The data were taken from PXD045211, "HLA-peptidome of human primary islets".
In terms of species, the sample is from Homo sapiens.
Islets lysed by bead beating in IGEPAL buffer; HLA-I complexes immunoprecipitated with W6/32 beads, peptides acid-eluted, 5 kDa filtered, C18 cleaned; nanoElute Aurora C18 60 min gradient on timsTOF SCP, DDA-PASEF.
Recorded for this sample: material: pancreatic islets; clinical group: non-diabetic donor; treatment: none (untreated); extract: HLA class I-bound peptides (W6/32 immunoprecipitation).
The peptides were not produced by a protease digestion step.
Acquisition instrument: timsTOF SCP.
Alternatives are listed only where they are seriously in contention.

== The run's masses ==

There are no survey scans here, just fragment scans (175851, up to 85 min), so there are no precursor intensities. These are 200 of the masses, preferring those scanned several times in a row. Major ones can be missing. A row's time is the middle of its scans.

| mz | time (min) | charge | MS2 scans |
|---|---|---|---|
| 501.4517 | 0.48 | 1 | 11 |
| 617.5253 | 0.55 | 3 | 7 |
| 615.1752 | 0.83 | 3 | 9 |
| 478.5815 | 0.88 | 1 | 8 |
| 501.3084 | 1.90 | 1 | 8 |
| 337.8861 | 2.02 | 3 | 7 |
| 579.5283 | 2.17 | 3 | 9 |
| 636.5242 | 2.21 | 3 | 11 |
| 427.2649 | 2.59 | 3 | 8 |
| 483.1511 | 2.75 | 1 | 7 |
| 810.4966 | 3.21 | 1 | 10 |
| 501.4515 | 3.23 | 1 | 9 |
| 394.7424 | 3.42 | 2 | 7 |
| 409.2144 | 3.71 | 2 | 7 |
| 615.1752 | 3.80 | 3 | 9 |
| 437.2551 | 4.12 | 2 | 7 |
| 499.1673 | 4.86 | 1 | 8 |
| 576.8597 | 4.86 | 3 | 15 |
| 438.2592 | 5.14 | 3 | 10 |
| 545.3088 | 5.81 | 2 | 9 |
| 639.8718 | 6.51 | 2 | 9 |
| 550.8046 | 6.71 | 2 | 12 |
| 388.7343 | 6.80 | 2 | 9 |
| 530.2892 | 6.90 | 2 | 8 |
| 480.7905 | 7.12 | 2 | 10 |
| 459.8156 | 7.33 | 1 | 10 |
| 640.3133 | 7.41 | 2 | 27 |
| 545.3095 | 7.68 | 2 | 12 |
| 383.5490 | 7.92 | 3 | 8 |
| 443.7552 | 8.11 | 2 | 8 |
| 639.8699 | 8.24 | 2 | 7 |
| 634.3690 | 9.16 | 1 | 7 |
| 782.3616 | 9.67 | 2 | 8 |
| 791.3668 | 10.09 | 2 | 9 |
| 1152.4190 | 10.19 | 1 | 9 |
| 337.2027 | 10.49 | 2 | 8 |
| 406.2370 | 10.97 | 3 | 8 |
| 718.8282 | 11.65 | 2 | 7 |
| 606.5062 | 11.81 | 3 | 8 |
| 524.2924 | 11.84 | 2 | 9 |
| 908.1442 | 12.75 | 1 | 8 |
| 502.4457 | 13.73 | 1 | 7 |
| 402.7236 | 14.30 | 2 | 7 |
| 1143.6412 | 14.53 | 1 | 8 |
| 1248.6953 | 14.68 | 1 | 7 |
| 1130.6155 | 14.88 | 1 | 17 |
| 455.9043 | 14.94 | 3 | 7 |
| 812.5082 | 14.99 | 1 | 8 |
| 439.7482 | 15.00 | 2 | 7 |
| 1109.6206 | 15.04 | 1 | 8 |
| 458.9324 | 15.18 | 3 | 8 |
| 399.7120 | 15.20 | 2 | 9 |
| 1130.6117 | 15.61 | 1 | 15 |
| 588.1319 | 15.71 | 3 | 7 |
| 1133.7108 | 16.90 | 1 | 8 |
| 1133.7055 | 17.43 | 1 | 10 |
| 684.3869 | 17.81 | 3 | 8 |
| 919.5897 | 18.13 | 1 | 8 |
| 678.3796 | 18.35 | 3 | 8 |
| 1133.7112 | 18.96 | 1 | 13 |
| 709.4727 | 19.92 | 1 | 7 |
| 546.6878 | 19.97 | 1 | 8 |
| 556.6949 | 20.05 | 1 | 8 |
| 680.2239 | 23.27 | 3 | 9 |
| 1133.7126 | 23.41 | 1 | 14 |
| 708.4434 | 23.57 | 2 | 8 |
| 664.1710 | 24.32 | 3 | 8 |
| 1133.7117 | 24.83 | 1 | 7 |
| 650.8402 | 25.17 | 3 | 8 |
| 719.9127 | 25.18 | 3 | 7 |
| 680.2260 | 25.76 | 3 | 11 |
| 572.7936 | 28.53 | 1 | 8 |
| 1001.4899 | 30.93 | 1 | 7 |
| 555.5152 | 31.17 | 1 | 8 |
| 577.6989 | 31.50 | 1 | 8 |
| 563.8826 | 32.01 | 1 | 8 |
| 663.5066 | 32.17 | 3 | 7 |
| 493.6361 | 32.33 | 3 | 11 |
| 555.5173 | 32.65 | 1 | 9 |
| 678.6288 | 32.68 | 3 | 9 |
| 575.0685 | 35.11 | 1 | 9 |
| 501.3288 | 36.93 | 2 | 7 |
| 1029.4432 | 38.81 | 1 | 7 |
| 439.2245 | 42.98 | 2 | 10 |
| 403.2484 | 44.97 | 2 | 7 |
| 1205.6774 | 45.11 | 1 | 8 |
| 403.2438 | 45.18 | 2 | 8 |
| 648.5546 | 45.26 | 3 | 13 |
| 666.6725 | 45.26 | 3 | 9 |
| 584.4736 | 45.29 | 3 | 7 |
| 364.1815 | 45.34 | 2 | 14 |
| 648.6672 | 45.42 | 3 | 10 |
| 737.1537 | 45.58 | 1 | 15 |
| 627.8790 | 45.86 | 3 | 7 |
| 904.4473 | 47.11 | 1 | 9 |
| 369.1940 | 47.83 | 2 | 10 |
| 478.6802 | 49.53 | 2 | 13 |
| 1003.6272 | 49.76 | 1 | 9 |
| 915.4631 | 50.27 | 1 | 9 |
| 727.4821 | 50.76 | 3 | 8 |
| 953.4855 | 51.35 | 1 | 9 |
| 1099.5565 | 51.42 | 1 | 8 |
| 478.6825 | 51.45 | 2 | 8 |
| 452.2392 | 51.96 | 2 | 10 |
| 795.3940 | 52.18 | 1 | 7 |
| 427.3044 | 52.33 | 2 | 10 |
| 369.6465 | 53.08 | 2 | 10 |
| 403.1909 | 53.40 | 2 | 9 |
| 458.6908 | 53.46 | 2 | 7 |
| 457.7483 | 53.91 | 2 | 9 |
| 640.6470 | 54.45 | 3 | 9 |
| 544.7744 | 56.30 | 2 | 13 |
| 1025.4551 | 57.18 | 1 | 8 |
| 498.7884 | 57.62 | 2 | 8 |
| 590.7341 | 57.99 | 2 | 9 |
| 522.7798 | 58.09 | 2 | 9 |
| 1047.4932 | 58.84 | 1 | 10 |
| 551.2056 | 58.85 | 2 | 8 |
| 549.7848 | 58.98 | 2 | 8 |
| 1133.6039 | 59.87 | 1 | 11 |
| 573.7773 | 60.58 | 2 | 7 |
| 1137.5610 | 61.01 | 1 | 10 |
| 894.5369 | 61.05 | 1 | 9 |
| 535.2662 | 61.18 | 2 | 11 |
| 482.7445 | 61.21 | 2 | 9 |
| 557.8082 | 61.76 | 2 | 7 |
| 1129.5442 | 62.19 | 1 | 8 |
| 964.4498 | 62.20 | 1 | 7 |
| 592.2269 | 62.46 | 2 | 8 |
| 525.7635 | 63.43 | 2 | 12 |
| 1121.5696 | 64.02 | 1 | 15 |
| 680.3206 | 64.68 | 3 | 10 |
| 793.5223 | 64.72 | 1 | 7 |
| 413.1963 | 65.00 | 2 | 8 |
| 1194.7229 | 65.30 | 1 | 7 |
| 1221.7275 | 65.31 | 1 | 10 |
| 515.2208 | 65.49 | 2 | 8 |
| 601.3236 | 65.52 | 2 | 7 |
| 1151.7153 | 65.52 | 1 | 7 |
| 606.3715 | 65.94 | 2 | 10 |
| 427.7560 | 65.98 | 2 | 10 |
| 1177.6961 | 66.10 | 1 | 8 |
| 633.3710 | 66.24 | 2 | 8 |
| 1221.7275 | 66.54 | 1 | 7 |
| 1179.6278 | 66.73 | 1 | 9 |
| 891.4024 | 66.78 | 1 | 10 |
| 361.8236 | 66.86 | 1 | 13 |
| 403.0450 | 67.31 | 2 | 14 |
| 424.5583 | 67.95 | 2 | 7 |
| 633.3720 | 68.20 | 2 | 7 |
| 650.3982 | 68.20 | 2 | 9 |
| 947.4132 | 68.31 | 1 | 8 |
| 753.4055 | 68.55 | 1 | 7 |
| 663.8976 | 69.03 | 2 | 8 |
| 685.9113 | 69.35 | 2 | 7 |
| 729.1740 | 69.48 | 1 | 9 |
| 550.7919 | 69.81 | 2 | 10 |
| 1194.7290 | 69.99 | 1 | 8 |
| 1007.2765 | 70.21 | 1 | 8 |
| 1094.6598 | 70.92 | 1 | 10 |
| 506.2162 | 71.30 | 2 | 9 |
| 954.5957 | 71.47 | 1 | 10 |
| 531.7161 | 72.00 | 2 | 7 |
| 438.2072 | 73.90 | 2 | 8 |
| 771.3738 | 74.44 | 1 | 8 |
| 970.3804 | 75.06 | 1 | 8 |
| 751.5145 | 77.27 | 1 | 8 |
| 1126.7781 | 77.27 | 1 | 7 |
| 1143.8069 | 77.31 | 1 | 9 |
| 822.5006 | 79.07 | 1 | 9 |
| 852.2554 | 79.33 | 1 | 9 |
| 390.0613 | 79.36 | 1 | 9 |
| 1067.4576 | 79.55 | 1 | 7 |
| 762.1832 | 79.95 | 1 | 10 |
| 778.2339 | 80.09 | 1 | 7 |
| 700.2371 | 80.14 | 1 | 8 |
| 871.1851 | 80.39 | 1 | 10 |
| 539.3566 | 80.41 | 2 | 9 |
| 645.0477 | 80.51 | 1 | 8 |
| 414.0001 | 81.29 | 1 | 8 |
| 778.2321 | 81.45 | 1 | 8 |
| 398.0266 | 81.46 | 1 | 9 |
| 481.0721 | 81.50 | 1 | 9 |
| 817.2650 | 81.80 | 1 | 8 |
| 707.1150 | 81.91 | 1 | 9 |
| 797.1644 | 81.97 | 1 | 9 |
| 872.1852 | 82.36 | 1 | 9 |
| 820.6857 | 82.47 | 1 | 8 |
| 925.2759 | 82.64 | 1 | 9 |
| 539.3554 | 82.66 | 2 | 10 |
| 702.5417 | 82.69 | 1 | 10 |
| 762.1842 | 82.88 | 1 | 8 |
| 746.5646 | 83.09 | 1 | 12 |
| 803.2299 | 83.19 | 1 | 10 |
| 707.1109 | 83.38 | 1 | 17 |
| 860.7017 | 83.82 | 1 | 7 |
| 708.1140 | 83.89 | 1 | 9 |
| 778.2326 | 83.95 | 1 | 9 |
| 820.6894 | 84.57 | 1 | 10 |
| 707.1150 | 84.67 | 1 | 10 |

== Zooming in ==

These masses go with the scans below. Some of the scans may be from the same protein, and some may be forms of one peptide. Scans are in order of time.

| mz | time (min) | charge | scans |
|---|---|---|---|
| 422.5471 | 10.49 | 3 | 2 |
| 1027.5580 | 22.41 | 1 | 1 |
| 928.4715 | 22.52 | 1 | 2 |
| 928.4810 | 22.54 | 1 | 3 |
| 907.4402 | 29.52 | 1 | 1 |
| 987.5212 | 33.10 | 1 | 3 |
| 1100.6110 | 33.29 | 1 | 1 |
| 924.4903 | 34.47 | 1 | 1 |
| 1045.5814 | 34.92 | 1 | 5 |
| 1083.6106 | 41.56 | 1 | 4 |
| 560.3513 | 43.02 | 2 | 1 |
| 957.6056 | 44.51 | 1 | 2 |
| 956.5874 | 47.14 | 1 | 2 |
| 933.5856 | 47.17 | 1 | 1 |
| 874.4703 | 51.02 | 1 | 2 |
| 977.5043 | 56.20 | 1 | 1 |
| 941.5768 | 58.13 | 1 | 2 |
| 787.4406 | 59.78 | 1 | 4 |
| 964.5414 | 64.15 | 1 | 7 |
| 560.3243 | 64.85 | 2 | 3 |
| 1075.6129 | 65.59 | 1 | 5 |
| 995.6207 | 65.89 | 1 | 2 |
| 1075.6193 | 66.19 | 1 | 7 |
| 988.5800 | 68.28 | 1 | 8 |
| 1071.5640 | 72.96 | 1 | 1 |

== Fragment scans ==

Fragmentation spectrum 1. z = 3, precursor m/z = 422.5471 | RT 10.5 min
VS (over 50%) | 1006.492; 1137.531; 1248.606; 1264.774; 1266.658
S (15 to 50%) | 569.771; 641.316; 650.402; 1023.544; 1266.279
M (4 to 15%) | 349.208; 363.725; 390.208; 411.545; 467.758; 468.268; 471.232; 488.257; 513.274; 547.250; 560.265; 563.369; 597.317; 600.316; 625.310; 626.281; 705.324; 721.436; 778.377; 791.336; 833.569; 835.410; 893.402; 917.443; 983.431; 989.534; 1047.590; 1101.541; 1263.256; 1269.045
Shortlist:
1. KMLDHEYTTK	99%
Matched peaks:
| m/z | ion |
|---|---|
| 349.208 | y_3 |
| 471.232 | b_4-NH3 |
| 488.257 | b_4 |
| 560.265 | b_9++ |
| 597.317 | a_5 |
| 625.310 | b_5 |
| 641.316 | y_5 |
| 778.377 | y_6 |
| 893.402 | y_7 |
| 1006.492 | y_8 |
| 1137.531 | y_9 |

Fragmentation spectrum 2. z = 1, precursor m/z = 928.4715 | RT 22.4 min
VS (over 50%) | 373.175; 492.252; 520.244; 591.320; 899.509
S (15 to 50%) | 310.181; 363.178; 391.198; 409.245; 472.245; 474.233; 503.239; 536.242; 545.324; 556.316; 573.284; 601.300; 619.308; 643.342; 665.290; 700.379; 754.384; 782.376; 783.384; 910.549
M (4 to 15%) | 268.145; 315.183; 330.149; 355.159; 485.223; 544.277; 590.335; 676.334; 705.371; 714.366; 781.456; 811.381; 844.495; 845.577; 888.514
Shortlist:
1. VEGSFVYK	90%
Matched peaks:
| m/z | ion |
|---|---|
| 310.181 | y_2 |
| 355.159 | b_4-H2O |
| 373.175 | b_4 |
| 391.198 | int GSFV |
| 409.245 | y_3 |
| 492.252 | a_5 |
| 520.244 | b_5 |
| 556.316 | y_4 |
| 591.320 | a_6 |
| 601.300 | b_6-H2O |
| 619.308 | b_6 |
| 643.342 | y_5 |
| 700.379 | y_6 |
| 754.384 | a_7 |
| 782.376 | b_7 |
| 811.381 | y_7-H2O |

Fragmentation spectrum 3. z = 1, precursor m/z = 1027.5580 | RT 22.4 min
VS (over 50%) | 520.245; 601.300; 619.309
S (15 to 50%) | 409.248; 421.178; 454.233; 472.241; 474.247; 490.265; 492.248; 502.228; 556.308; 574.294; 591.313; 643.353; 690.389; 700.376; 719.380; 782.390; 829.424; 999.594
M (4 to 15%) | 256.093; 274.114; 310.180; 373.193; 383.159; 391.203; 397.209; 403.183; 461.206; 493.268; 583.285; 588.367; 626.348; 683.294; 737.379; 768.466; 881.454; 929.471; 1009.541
Relative to scan 2, the neutral mass is about 99.09 Da heavier. Shared peaks include scan 2's y_2, y_3, y_4, y_5 and y_6. Shifted by that mass: that scan's b_7 to 881.454 (b_8 here).
Shortlist:
1. VVEGSFVYK	99%
Matched peaks:
| m/z | ion |
|---|---|
| 310.180 | y_2 |
| 391.203 | int GSFV |
| 409.248 | y_3 |
| 421.178 | int EGSF |
| 454.233 | b_5-H2O |
| 472.241 | b_5 |
| 556.308 | y_4 |
| 591.313 | a_6 |
| 601.300 | b_6-H2O |
| 619.309 | b_6 |
| 643.353 | y_5 |
| 700.376 | y_6 |
| 829.424 | y_7 |
| 881.454 | b_8 |
| 1009.541 | precursor-H2O |

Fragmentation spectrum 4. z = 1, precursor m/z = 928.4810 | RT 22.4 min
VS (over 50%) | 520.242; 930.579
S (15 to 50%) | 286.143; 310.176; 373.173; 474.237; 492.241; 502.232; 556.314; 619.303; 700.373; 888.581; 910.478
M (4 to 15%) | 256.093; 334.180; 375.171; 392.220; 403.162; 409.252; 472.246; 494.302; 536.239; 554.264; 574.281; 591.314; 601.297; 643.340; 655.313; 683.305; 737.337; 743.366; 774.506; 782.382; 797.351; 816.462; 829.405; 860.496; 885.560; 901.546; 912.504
The same precursor as scan 2 and at about the same time. Recurring here: that scan's b_5, b_6, b_7, y_2, y_3, y_4, y_5 and y_6.
Shortlist:
1. VEGSFVYK	99%
Matched peaks:
| m/z | ion |
|---|---|
| 286.143 | b_3 |
| 310.176 | y_2 |
| 334.180 | int SFV |
| 373.173 | b_4 |
| 409.252 | y_3 |
| 492.241 | a_5 |
| 502.232 | b_5-H2O |
| 520.242 | b_5 |
| 556.314 | y_4 |
| 591.314 | a_6 |
| 601.297 | b_6-H2O |
| 619.303 | b_6 |
| 643.340 | y_5 |
| 700.373 | y_6 |
| 782.382 | b_7 |
| 829.405 | y_7 |
| 910.478 | precursor-H2O |

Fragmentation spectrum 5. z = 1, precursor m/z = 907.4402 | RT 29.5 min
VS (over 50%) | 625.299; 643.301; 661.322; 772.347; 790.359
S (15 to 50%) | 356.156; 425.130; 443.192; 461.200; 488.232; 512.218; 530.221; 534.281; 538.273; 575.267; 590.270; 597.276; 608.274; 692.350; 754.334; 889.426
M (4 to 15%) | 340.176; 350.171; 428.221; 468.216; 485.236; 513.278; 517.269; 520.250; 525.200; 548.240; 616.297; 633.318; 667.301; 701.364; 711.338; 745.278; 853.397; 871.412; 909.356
Shortlist:
1. SQSASSLEV	99%
Matched peaks:
| m/z | ion |
|---|---|
| 356.156 | b_4-H2O |
| 443.192 | b_5-H2O |
| 461.200 | b_5 |
| 530.221 | b_6-H2O |
| 534.281 | y_5 |
| 548.240 | b_6 |
| 633.318 | a_7 |
| 643.301 | b_7-H2O |
| 661.322 | b_7 |
| 692.350 | y_7 |
| 772.347 | b_8-H2O |
| 790.359 | b_8 |
| 889.426 | precursor-H2O |

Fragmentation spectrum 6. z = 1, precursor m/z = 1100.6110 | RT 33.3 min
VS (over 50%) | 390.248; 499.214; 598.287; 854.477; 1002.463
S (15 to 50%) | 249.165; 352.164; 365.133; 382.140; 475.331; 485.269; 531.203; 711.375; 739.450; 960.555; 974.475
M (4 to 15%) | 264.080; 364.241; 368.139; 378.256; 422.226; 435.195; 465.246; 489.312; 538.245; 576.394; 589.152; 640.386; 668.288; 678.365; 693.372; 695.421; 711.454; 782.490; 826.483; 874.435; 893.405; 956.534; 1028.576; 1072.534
Shortlist:
1. IIYIVHDEV	99%
Matched peaks:
| m/z | ion |
|---|---|
| 352.164 | int VHD |
| 382.140 | int HDE |
| 390.248 | b_3 |
| 465.246 | int IVHD |
| 489.312 | int IYIV |
| 499.214 | y_4 |
| 598.287 | y_5 |
| 693.372 | y_6-H2O |
| 711.375 | y_6 |
| 711.454 | a_6 |
| 739.450 | b_6 |
| 826.483 | a_7 |
| 854.477 | b_7 |
| 874.435 | y_7 |

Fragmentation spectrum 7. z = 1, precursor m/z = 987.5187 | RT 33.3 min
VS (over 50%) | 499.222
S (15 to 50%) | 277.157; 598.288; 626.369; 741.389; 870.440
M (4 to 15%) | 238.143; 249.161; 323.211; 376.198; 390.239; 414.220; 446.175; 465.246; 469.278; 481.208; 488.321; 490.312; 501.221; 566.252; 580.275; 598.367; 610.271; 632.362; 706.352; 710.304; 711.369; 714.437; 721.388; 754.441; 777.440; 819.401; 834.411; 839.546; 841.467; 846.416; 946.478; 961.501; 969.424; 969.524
Relative to scan 6, the neutral mass is about 113.09 Da lighter. Shared peaks include scan 6's y_4, y_5 and y_6. Shifted by that mass: scan 6's b_3 to 277.157 (b_2 here), b_6 to 626.369 (b_5 here), b_7 to 741.389 (b_6 here).
Shortlist:
1. IYIVHDEV	99%
Matched peaks:
| m/z | ion |
|---|---|
| 249.161 | a_2 |
| 277.157 | b_2 |
| 390.239 | b_3 |
| 465.246 | int IVHD |
| 481.208 | y_4-H2O |
| 499.222 | y_4 |
| 580.275 | y_5-H2O |
| 598.288 | y_5 |
| 598.367 | a_5 |
| 626.369 | b_5 |
| 711.369 | y_6 |
| 741.389 | b_6 |
| 870.440 | b_7 |
| 969.524 | precursor-H2O |

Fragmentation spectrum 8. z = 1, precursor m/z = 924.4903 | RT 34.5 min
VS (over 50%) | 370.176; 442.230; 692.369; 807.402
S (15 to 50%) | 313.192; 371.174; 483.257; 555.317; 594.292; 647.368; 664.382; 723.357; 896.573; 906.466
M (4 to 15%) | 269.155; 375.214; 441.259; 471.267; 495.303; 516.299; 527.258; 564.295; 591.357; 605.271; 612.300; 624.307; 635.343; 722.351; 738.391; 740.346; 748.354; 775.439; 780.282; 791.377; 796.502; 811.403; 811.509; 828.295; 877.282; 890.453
Shortlist:
1. LAQEIHDV	99%
Matched peaks:
| m/z | ion |
|---|---|
| 313.192 | b_3 |
| 370.176 | y_3 |
| 371.174 | y_3 isotope |
| 442.230 | b_4 |
| 483.257 | y_4 |
| 555.317 | b_5 |
| 594.292 | y_5-H2O |
| 612.300 | y_5 |
| 664.382 | a_6 |
| 692.369 | b_6 |
| 722.351 | y_6-H2O |
| 723.357 | y_6-NH3 |
| 740.346 | y_6 |
| 807.402 | b_7 |
| 811.403 | y_7 |
| 906.466 | precursor-H2O |

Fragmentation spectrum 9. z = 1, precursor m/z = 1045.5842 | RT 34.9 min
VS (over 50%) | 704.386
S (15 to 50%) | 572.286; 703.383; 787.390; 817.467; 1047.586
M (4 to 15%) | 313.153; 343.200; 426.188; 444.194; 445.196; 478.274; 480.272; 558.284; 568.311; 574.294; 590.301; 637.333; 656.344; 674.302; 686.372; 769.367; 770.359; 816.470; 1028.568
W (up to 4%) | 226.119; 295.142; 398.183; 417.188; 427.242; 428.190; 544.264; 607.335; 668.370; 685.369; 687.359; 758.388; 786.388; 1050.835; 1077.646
Shortlist:
1. TQLPQSMKI	99%
Matched peaks:
| m/z | ion |
|---|---|
| 295.142 | int PQS-H2O |
| 313.153 | int PQS |
| 343.200 | b_3 |
| 444.194 | int PQSM |
| 478.274 | y_4 |
| 568.311 | b_5 |
| 572.286 | int PQSMK |
| 637.333 | b_6-H2O |
| 685.369 | y_6-H2O |
| 703.383 | y_6 |
| 758.388 | a_7 |
| 769.367 | b_7-NH3 |
| 786.388 | b_7 |
| 816.470 | y_7 |

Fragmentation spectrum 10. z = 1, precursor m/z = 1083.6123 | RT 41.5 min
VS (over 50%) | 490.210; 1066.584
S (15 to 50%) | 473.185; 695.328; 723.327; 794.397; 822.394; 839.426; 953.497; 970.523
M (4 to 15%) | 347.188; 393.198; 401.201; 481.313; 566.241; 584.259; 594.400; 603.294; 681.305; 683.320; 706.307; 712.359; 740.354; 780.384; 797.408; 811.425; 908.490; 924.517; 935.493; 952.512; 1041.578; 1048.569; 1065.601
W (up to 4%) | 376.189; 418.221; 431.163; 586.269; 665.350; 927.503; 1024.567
Shortlist:
1. RMSDLHVLL	99%
Matched peaks:
| m/z | ion |
|---|---|
| 347.188 | a_3 |
| 473.185 | b_4-NH3 |
| 481.313 | y_4 |
| 490.210 | b_4 |
| 586.269 | b_5-NH3 |
| 594.400 | y_5 |
| 603.294 | b_5 |
| 712.359 | a_6 |
| 723.327 | b_6-NH3 |
| 740.354 | b_6 |
| 811.425 | a_7 |
| 822.394 | b_7-NH3 |
| 839.426 | b_7 |
| 924.517 | a_8 |
| 927.503 | y_8 |
| 952.512 | b_8 |
| 1065.601 | precursor-H2O |
| 1066.584 | precursor-NH3 |

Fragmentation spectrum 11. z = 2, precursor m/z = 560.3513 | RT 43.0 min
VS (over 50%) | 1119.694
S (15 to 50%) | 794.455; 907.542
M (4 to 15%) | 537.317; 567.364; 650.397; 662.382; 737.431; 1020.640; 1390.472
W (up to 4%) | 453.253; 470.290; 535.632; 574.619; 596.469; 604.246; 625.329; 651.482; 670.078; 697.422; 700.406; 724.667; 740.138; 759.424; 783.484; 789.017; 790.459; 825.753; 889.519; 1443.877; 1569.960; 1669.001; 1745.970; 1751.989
Shortlist:
1. VLLGSLFSRK	99%
Matched peaks:
| m/z | ion |
|---|---|
| 470.290 | b_5 |
| 537.317 | y_4 |
| 650.397 | y_5 |
| 737.431 | y_6 |
| 794.455 | y_7 |
| 889.519 | y_8-H2O |
| 907.542 | y_8 |
| 1020.640 | y_9 |
| 1119.694 | precursor |

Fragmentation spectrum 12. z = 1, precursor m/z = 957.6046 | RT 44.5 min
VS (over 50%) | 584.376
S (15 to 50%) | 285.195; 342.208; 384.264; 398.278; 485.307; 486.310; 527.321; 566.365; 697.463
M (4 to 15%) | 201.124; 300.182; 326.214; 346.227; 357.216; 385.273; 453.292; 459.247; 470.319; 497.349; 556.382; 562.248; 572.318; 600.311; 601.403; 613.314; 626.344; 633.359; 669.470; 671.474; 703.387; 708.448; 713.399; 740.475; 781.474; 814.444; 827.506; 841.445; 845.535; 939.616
Shortlist:
1. TVVGKVLEI	99%
Matched peaks:
| m/z | ion |
|---|---|
| 201.124 | b_2 |
| 285.195 | int VGK |
| 342.208 | int VLE |
| 357.216 | b_4 |
| 384.264 | int VVGK |
| 385.273 | int VVGK isotope |
| 398.278 | int GKVL |
| 485.307 | b_5 |
| 556.382 | a_6 |
| 566.365 | b_6-H2O |
| 584.376 | b_6 |
| 601.403 | y_5 |
| 669.470 | a_7 |
| 697.463 | b_7 |
| 740.475 | y_7-NH3 |
| 939.616 | precursor-H2O |

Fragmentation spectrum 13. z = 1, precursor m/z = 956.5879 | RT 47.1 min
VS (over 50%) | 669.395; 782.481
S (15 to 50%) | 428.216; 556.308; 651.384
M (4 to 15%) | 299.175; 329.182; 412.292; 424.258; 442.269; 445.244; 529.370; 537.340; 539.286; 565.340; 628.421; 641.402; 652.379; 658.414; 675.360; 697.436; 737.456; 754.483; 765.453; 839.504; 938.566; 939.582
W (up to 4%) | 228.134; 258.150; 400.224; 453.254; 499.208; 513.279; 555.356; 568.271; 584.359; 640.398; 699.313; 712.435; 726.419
Shortlist:
1. NLAEKLIGV	99%
Matched peaks:
| m/z | ion |
|---|---|
| 228.134 | b_2 |
| 258.150 | int EK |
| 299.175 | b_3 |
| 329.182 | int AEK |
| 400.224 | a_4 |
| 412.292 | int KLIG |
| 428.216 | b_4 |
| 442.269 | int LAEK |
| 529.370 | y_5 |
| 539.286 | b_5-NH3 |
| 556.308 | b_5 |
| 640.398 | y_6-H2O |
| 641.402 | y_6-NH3 |
| 651.384 | b_6-H2O |
| 652.379 | b_6-NH3 |
| 658.414 | y_6 |
| 669.395 | b_6 |
| 712.435 | y_7-NH3 |
| 754.483 | a_7 |
| 765.453 | b_7-NH3 |
| 782.481 | b_7 |
| 839.504 | b_8 |
| 938.566 | precursor-H2O |

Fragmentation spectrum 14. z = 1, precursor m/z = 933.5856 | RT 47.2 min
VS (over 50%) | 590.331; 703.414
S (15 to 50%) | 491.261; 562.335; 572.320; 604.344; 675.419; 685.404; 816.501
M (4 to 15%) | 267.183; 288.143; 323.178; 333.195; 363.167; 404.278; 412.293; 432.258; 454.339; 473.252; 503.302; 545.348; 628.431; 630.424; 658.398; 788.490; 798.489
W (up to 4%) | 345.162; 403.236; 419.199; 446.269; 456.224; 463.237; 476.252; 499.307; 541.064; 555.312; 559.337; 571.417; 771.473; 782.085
Shortlist:
1. GTFGKVILV	99%
Matched peaks:
| m/z | ion |
|---|---|
| 333.195 | int FGK |
| 363.167 | b_4 |
| 432.258 | int FGKV |
| 454.339 | int KVIL |
| 473.252 | b_5-H2O |
| 491.261 | b_5 |
| 562.335 | a_6 |
| 571.417 | y_5 |
| 572.320 | b_6-H2O |
| 590.331 | b_6 |
| 675.419 | a_7 |
| 685.404 | b_7-H2O |
| 703.414 | b_7 |
| 798.489 | b_8-H2O |
| 816.501 | b_8 |

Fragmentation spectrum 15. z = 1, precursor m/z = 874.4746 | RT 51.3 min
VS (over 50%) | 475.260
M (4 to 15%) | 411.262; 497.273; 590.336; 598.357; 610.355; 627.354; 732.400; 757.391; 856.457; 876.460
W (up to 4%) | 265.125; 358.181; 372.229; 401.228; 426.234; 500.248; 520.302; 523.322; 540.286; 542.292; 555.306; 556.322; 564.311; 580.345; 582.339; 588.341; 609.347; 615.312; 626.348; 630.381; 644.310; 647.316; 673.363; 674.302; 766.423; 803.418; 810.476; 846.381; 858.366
Shortlist:
1. AASGLPLM[Oxidation]V	99%
Matched peaks:
| m/z | ion |
|---|---|
| 265.125 | y_2 |
| 358.181 | int PLM[Oxidation] |
| 411.262 | y_4-CH4SO |
| 475.260 | y_4 |
| 497.273 | b_6 |
| 588.341 | y_5 |
| 610.355 | b_7 |
| 732.400 | y_7 |
| 757.391 | b_8 |
| 803.418 | y_8 |
| 810.476 | precursor-CH4SO |
| 856.457 | precursor-H2O |

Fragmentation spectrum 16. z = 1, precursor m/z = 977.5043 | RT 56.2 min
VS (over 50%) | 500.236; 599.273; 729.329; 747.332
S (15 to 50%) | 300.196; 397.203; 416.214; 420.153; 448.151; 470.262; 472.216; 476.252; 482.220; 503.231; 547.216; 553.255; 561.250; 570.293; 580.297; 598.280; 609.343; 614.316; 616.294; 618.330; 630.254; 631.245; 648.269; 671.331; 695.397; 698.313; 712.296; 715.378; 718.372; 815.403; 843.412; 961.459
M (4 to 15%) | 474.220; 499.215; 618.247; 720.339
Shortlist:
1. SLVDSNMLV	99%
Matched peaks:
| m/z | ion |
|---|---|
| 300.196 | b_3 |
| 397.203 | b_4-H2O |
| 448.151 | int DSNM |
| 476.252 | y_4 |
| 598.280 | b_6-H2O |
| 599.273 | b_6-NH3 |
| 616.294 | b_6 |
| 729.329 | b_7-H2O |
| 747.332 | b_7 |
| 843.412 | b_8-NH3 |

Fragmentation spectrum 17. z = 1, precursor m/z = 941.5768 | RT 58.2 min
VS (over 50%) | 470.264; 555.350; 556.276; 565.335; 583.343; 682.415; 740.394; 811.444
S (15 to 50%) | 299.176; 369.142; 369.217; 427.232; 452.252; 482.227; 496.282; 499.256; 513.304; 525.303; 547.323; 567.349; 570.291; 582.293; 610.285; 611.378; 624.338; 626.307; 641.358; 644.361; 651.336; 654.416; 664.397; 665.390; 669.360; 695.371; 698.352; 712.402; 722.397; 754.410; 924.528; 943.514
Shortlist:
1. APTVTLVQL	99%
Matched peaks:
| m/z | ion |
|---|---|
| 369.217 | b_4 |
| 452.252 | b_5-H2O |
| 470.264 | b_5 |
| 555.350 | y_5-H2O |
| 565.335 | b_6-H2O |
| 583.343 | b_6 |
| 611.378 | int PTVTLV |
| 654.416 | y_6-H2O |
| 664.397 | b_7-H2O |
| 682.415 | b_7 |
| 924.528 | precursor-NH3 |

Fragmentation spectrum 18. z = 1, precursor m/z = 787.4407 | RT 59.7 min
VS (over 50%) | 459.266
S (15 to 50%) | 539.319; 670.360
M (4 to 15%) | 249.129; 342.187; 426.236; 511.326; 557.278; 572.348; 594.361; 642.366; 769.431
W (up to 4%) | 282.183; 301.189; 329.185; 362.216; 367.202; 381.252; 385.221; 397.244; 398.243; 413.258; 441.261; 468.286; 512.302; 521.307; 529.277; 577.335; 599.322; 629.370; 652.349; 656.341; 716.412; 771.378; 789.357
Shortlist:
1. ASGLPLMV	95%
Matched peaks:
| m/z | ion |
|---|---|
| 249.129 | y_2 |
| 301.189 | a_4 |
| 329.185 | b_4 |
| 342.187 | int PLM |
| 362.216 | y_3 |
| 381.252 | int GLPL |
| 398.243 | a_5 |
| 426.236 | b_5 |
| 441.261 | y_4-H2O |
| 459.266 | y_4 |
| 511.326 | a_6 |
| 521.307 | b_6-H2O |
| 539.319 | b_6 |
| 572.348 | y_5 |
| 629.370 | y_6 |
| 642.366 | a_7 |
| 652.349 | b_7-H2O |
| 670.360 | b_7 |
| 716.412 | y_7 |
| 769.431 | precursor-H2O |

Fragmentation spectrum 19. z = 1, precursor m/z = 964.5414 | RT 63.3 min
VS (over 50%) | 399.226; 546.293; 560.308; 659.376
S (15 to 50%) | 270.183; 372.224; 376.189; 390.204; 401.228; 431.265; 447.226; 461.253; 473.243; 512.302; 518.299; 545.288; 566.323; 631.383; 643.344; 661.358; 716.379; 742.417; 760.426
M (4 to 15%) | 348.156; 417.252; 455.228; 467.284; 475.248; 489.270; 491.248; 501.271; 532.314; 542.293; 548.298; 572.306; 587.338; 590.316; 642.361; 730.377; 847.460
Shortlist:
1. AVVEFLTSV	99%
Matched peaks:
| m/z | ion |
|---|---|
| 270.183 | b_3 |
| 376.189 | int VEF |
| 390.204 | int EFL |
| 399.226 | b_4 |
| 489.270 | int VEFL |
| 491.248 | int EFLT |
| 518.299 | a_5 |
| 546.293 | b_5 |
| 566.323 | y_5 |
| 631.383 | a_6 |
| 659.376 | b_6 |
| 742.417 | b_7-H2O |
| 760.426 | b_7 |
| 847.460 | b_8 |

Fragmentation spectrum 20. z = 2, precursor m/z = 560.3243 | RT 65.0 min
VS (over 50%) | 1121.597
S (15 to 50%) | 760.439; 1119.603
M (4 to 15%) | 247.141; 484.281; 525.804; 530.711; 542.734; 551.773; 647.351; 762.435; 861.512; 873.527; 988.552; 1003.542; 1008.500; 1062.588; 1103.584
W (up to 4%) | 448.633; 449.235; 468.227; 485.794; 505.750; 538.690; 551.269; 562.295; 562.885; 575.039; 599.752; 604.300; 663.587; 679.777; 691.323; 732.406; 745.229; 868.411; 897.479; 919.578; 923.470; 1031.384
Shortlist: no peptide assigned

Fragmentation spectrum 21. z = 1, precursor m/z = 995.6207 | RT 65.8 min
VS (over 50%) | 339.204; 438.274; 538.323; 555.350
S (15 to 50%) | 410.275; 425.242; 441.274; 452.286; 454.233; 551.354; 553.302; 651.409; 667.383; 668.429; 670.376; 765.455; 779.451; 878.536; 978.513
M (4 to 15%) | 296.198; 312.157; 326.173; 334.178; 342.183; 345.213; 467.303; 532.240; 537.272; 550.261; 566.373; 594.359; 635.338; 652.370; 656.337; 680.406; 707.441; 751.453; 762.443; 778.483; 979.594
Shortlist:
1. ILVDPIQVV	99%
Matched peaks:
| m/z | ion |
|---|---|
| 312.157 | int VDP |
| 326.173 | int DPI |
| 339.204 | int PIQ |
| 345.213 | y_3 |
| 425.242 | int LVDP |
| 438.274 | int PIQV |
| 441.274 | b_4 |
| 454.233 | int DPIQ |
| 538.323 | b_5 |
| 555.350 | y_5 |
| 651.409 | b_6 |
| 652.370 | y_6-H2O |
| 670.376 | y_6 |
| 762.443 | b_7-NH3 |
| 878.536 | b_8 |

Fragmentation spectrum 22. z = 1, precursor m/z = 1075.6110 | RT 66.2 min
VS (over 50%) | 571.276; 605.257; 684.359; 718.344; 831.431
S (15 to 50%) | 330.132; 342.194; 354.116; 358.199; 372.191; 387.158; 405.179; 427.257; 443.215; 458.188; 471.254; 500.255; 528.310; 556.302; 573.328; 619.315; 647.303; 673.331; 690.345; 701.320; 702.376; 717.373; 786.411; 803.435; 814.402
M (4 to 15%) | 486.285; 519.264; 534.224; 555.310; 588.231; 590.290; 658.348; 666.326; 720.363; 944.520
Shortlist:
1. ILAEEQFIL	99%
Matched peaks:
| m/z | ion |
|---|---|
| 330.132 | int AEE |
| 387.158 | int EEQ |
| 405.179 | int EQF |
| 427.257 | b_4 |
| 443.215 | int LAEE |
| 458.188 | int AEEQ |
| 528.310 | a_5 |
| 534.224 | int EEQF |
| 556.302 | b_5 |
| 684.359 | b_6 |
| 803.435 | a_7 |
| 814.402 | b_7-NH3 |
| 831.431 | b_7 |
| 944.520 | b_8 |

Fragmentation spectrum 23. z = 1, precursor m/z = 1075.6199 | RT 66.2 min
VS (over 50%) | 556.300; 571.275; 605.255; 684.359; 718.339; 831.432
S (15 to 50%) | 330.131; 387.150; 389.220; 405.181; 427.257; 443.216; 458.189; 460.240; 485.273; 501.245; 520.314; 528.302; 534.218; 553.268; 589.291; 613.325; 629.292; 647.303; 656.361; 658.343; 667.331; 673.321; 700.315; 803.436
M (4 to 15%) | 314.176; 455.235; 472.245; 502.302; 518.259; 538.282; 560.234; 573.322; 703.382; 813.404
The same precursor as scan 22 and at about the same time. Shared peaks include that scan's b_4, b_5, b_6 and b_7.
Shortlist:
1. ILAEEQFIL	99%
Matched peaks:
| m/z | ion |
|---|---|
| 314.176 | int LAE |
| 330.131 | int AEE |
| 387.150 | int EEQ |
| 389.220 | int QFI |
| 405.181 | int EQF |
| 427.257 | b_4 |
| 443.216 | int LAEE |
| 458.189 | int AEEQ |
| 502.302 | y_4-H2O |
| 518.259 | int EQFI |
| 520.314 | y_4 |
| 528.302 | a_5 |
| 534.218 | int EEQF |
| 556.300 | b_5 |
| 656.361 | a_6 |
| 667.331 | b_6-NH3 |
| 684.359 | b_6 |
| 803.436 | a_7 |
| 831.432 | b_7 |

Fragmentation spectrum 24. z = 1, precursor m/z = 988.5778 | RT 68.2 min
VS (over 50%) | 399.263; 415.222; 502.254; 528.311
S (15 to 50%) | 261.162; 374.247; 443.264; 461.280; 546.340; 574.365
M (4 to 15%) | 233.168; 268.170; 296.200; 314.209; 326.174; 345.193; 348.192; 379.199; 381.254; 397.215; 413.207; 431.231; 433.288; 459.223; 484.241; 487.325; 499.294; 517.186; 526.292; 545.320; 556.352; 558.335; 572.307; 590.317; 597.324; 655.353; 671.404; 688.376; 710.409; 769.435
Shortlist:
1. FLLLSPVEA	65%
2. FLLSEPVAL	20%
Matched peaks (top candidate):
| m/z | ion |
|---|---|
| 233.168 | a_2 |
| 261.162 | b_2 |
| 296.200 | int LLS-H2O |
| 314.209 | int LLS |
| 326.174 | int PVE |
| 374.247 | b_3 |
| 397.215 | y_4-H2O |
| 413.207 | int SPVE |
| 415.222 | y_4 |
| 484.241 | y_5-H2O |
| 502.254 | y_5 |
| 556.352 | b_5-H2O |
| 574.365 | b_5 |
| 597.324 | y_6-H2O |
| 710.409 | y_7-H2O |

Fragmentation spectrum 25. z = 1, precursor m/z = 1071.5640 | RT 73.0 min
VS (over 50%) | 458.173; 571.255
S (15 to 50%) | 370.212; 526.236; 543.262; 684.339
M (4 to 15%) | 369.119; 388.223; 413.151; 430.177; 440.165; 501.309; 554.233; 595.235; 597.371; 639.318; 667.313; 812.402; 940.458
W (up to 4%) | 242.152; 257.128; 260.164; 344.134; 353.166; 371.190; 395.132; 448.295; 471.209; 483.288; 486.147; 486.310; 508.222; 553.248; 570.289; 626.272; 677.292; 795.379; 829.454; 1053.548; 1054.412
Shortlist:
1. [Gln->pyro-Glu]-QMTNILQQI	99%
Matched peaks:
| m/z | ion |
|---|---|
| 242.152 | y_2-H2O |
| 257.128 | int QQ |
| 260.164 | y_2 |
| 344.134 | b_3 |
| 370.212 | y_3-H2O |
| 388.223 | y_3 |
| 430.177 | a_4 |
| 440.165 | b_4-H2O |
| 458.173 | b_4 |
| 483.288 | y_4-H2O |
| 501.309 | y_4 |
| 543.262 | a_5 |
| 553.248 | b_5-H2O |
| 554.233 | b_5-NH3 |
| 571.255 | b_5 |
| 597.371 | y_5-NH3 |
| 667.313 | b_6-NH3 |
| 684.339 | b_6 |
| 795.379 | b_7-NH3 |
| 812.402 | b_7 |
| 940.458 | b_8 |
| 1053.548 | precursor-H2O |

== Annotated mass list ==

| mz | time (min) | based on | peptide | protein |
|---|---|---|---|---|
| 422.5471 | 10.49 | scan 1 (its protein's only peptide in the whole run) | KMLDHEYTTK | TOP1 (rests on one peptide) |
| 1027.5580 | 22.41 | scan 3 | VVEGSFVYK | GDI1 |
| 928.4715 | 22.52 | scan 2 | VEGSFVYK | GDI1 |
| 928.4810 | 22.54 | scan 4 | VEGSFVYK | GDI1 |
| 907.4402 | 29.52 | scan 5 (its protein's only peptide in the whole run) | SQSASSLEV | BCAR1 (rests on one peptide) |
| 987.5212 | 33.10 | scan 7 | IYIVHDEV | PSMA3 |
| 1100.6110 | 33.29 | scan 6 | IIYIVHDEV | PSMA3 |
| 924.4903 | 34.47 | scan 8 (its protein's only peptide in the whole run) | LAQEIHDV | CEP170B (rests on one peptide) |
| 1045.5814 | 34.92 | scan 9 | TQLPQSMKI | TRPC4AP |
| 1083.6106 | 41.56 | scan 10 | RMSDLHVLL | HABP2 |
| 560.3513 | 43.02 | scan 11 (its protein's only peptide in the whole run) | VLLGSLFSRK | BCL2L1 (rests on one peptide) |
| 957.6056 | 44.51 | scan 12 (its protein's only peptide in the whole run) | TVVGKVLEI | R3HDM1 (rests on one peptide) |
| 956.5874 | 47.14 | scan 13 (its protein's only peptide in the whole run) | NLAEKLIGV | RALGAPB (rests on one peptide) |
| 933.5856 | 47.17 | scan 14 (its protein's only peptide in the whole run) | GTFGKVILV | AKT2 (or a close relative) (rests on one peptide) |
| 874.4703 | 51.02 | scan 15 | AASGLPLM[Oxidation]V | TXNDC12 |
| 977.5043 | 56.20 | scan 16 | SLVDSNMLV | TRPC4AP |
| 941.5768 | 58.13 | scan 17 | APTVTLVQL | CREB1 |
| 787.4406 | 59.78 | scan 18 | ASGLPLMV | TXNDC12 |
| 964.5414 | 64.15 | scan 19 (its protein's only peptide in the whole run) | AVVEFLTSV | DROSHA (rests on one peptide) |
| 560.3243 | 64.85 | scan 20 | unlabelled | - |
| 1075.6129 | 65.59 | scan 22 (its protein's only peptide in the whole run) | ILAEEQFIL | DCTN3 (rests on one peptide) |
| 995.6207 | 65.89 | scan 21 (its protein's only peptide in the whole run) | ILVDPIQVV | DGAT1 (rests on one peptide) |
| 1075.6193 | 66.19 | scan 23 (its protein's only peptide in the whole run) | ILAEEQFIL | DCTN3 (rests on one peptide) |
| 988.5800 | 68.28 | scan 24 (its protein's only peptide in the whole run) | FLLLSPVEA (uncertain) | SMIM24, if the peptide is right (rests on one peptide) |
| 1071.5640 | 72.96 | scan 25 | [Gln->pyro-Glu]-QMTNILQQI | RNF214 |

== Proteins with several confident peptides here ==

- Scans 2, 3 and 4: 2 peptides of Rab GDP dissociation inhibitor alpha (GDI1, P31150). These scans cover residues 104-112 of its 447 residues.
- Scans 6 and 7: 2 peptides of Proteasome subunit alpha type-3 (PSMA3, P25788). These scans cover residues 197-205 of its 255 residues.
- Scans 9 and 16: 2 peptides of Short transient receptor potential channel 4-associated protein (TRPC4AP, Q8TEL6). These scans cover residues 373-381 and 620-628 of its 797 residues.
- Scans 15 and 18: 2 peptides of Thioredoxin domain-containing protein 12 (TXNDC12, O95881). These scans cover residues 51-59 of its 172 residues.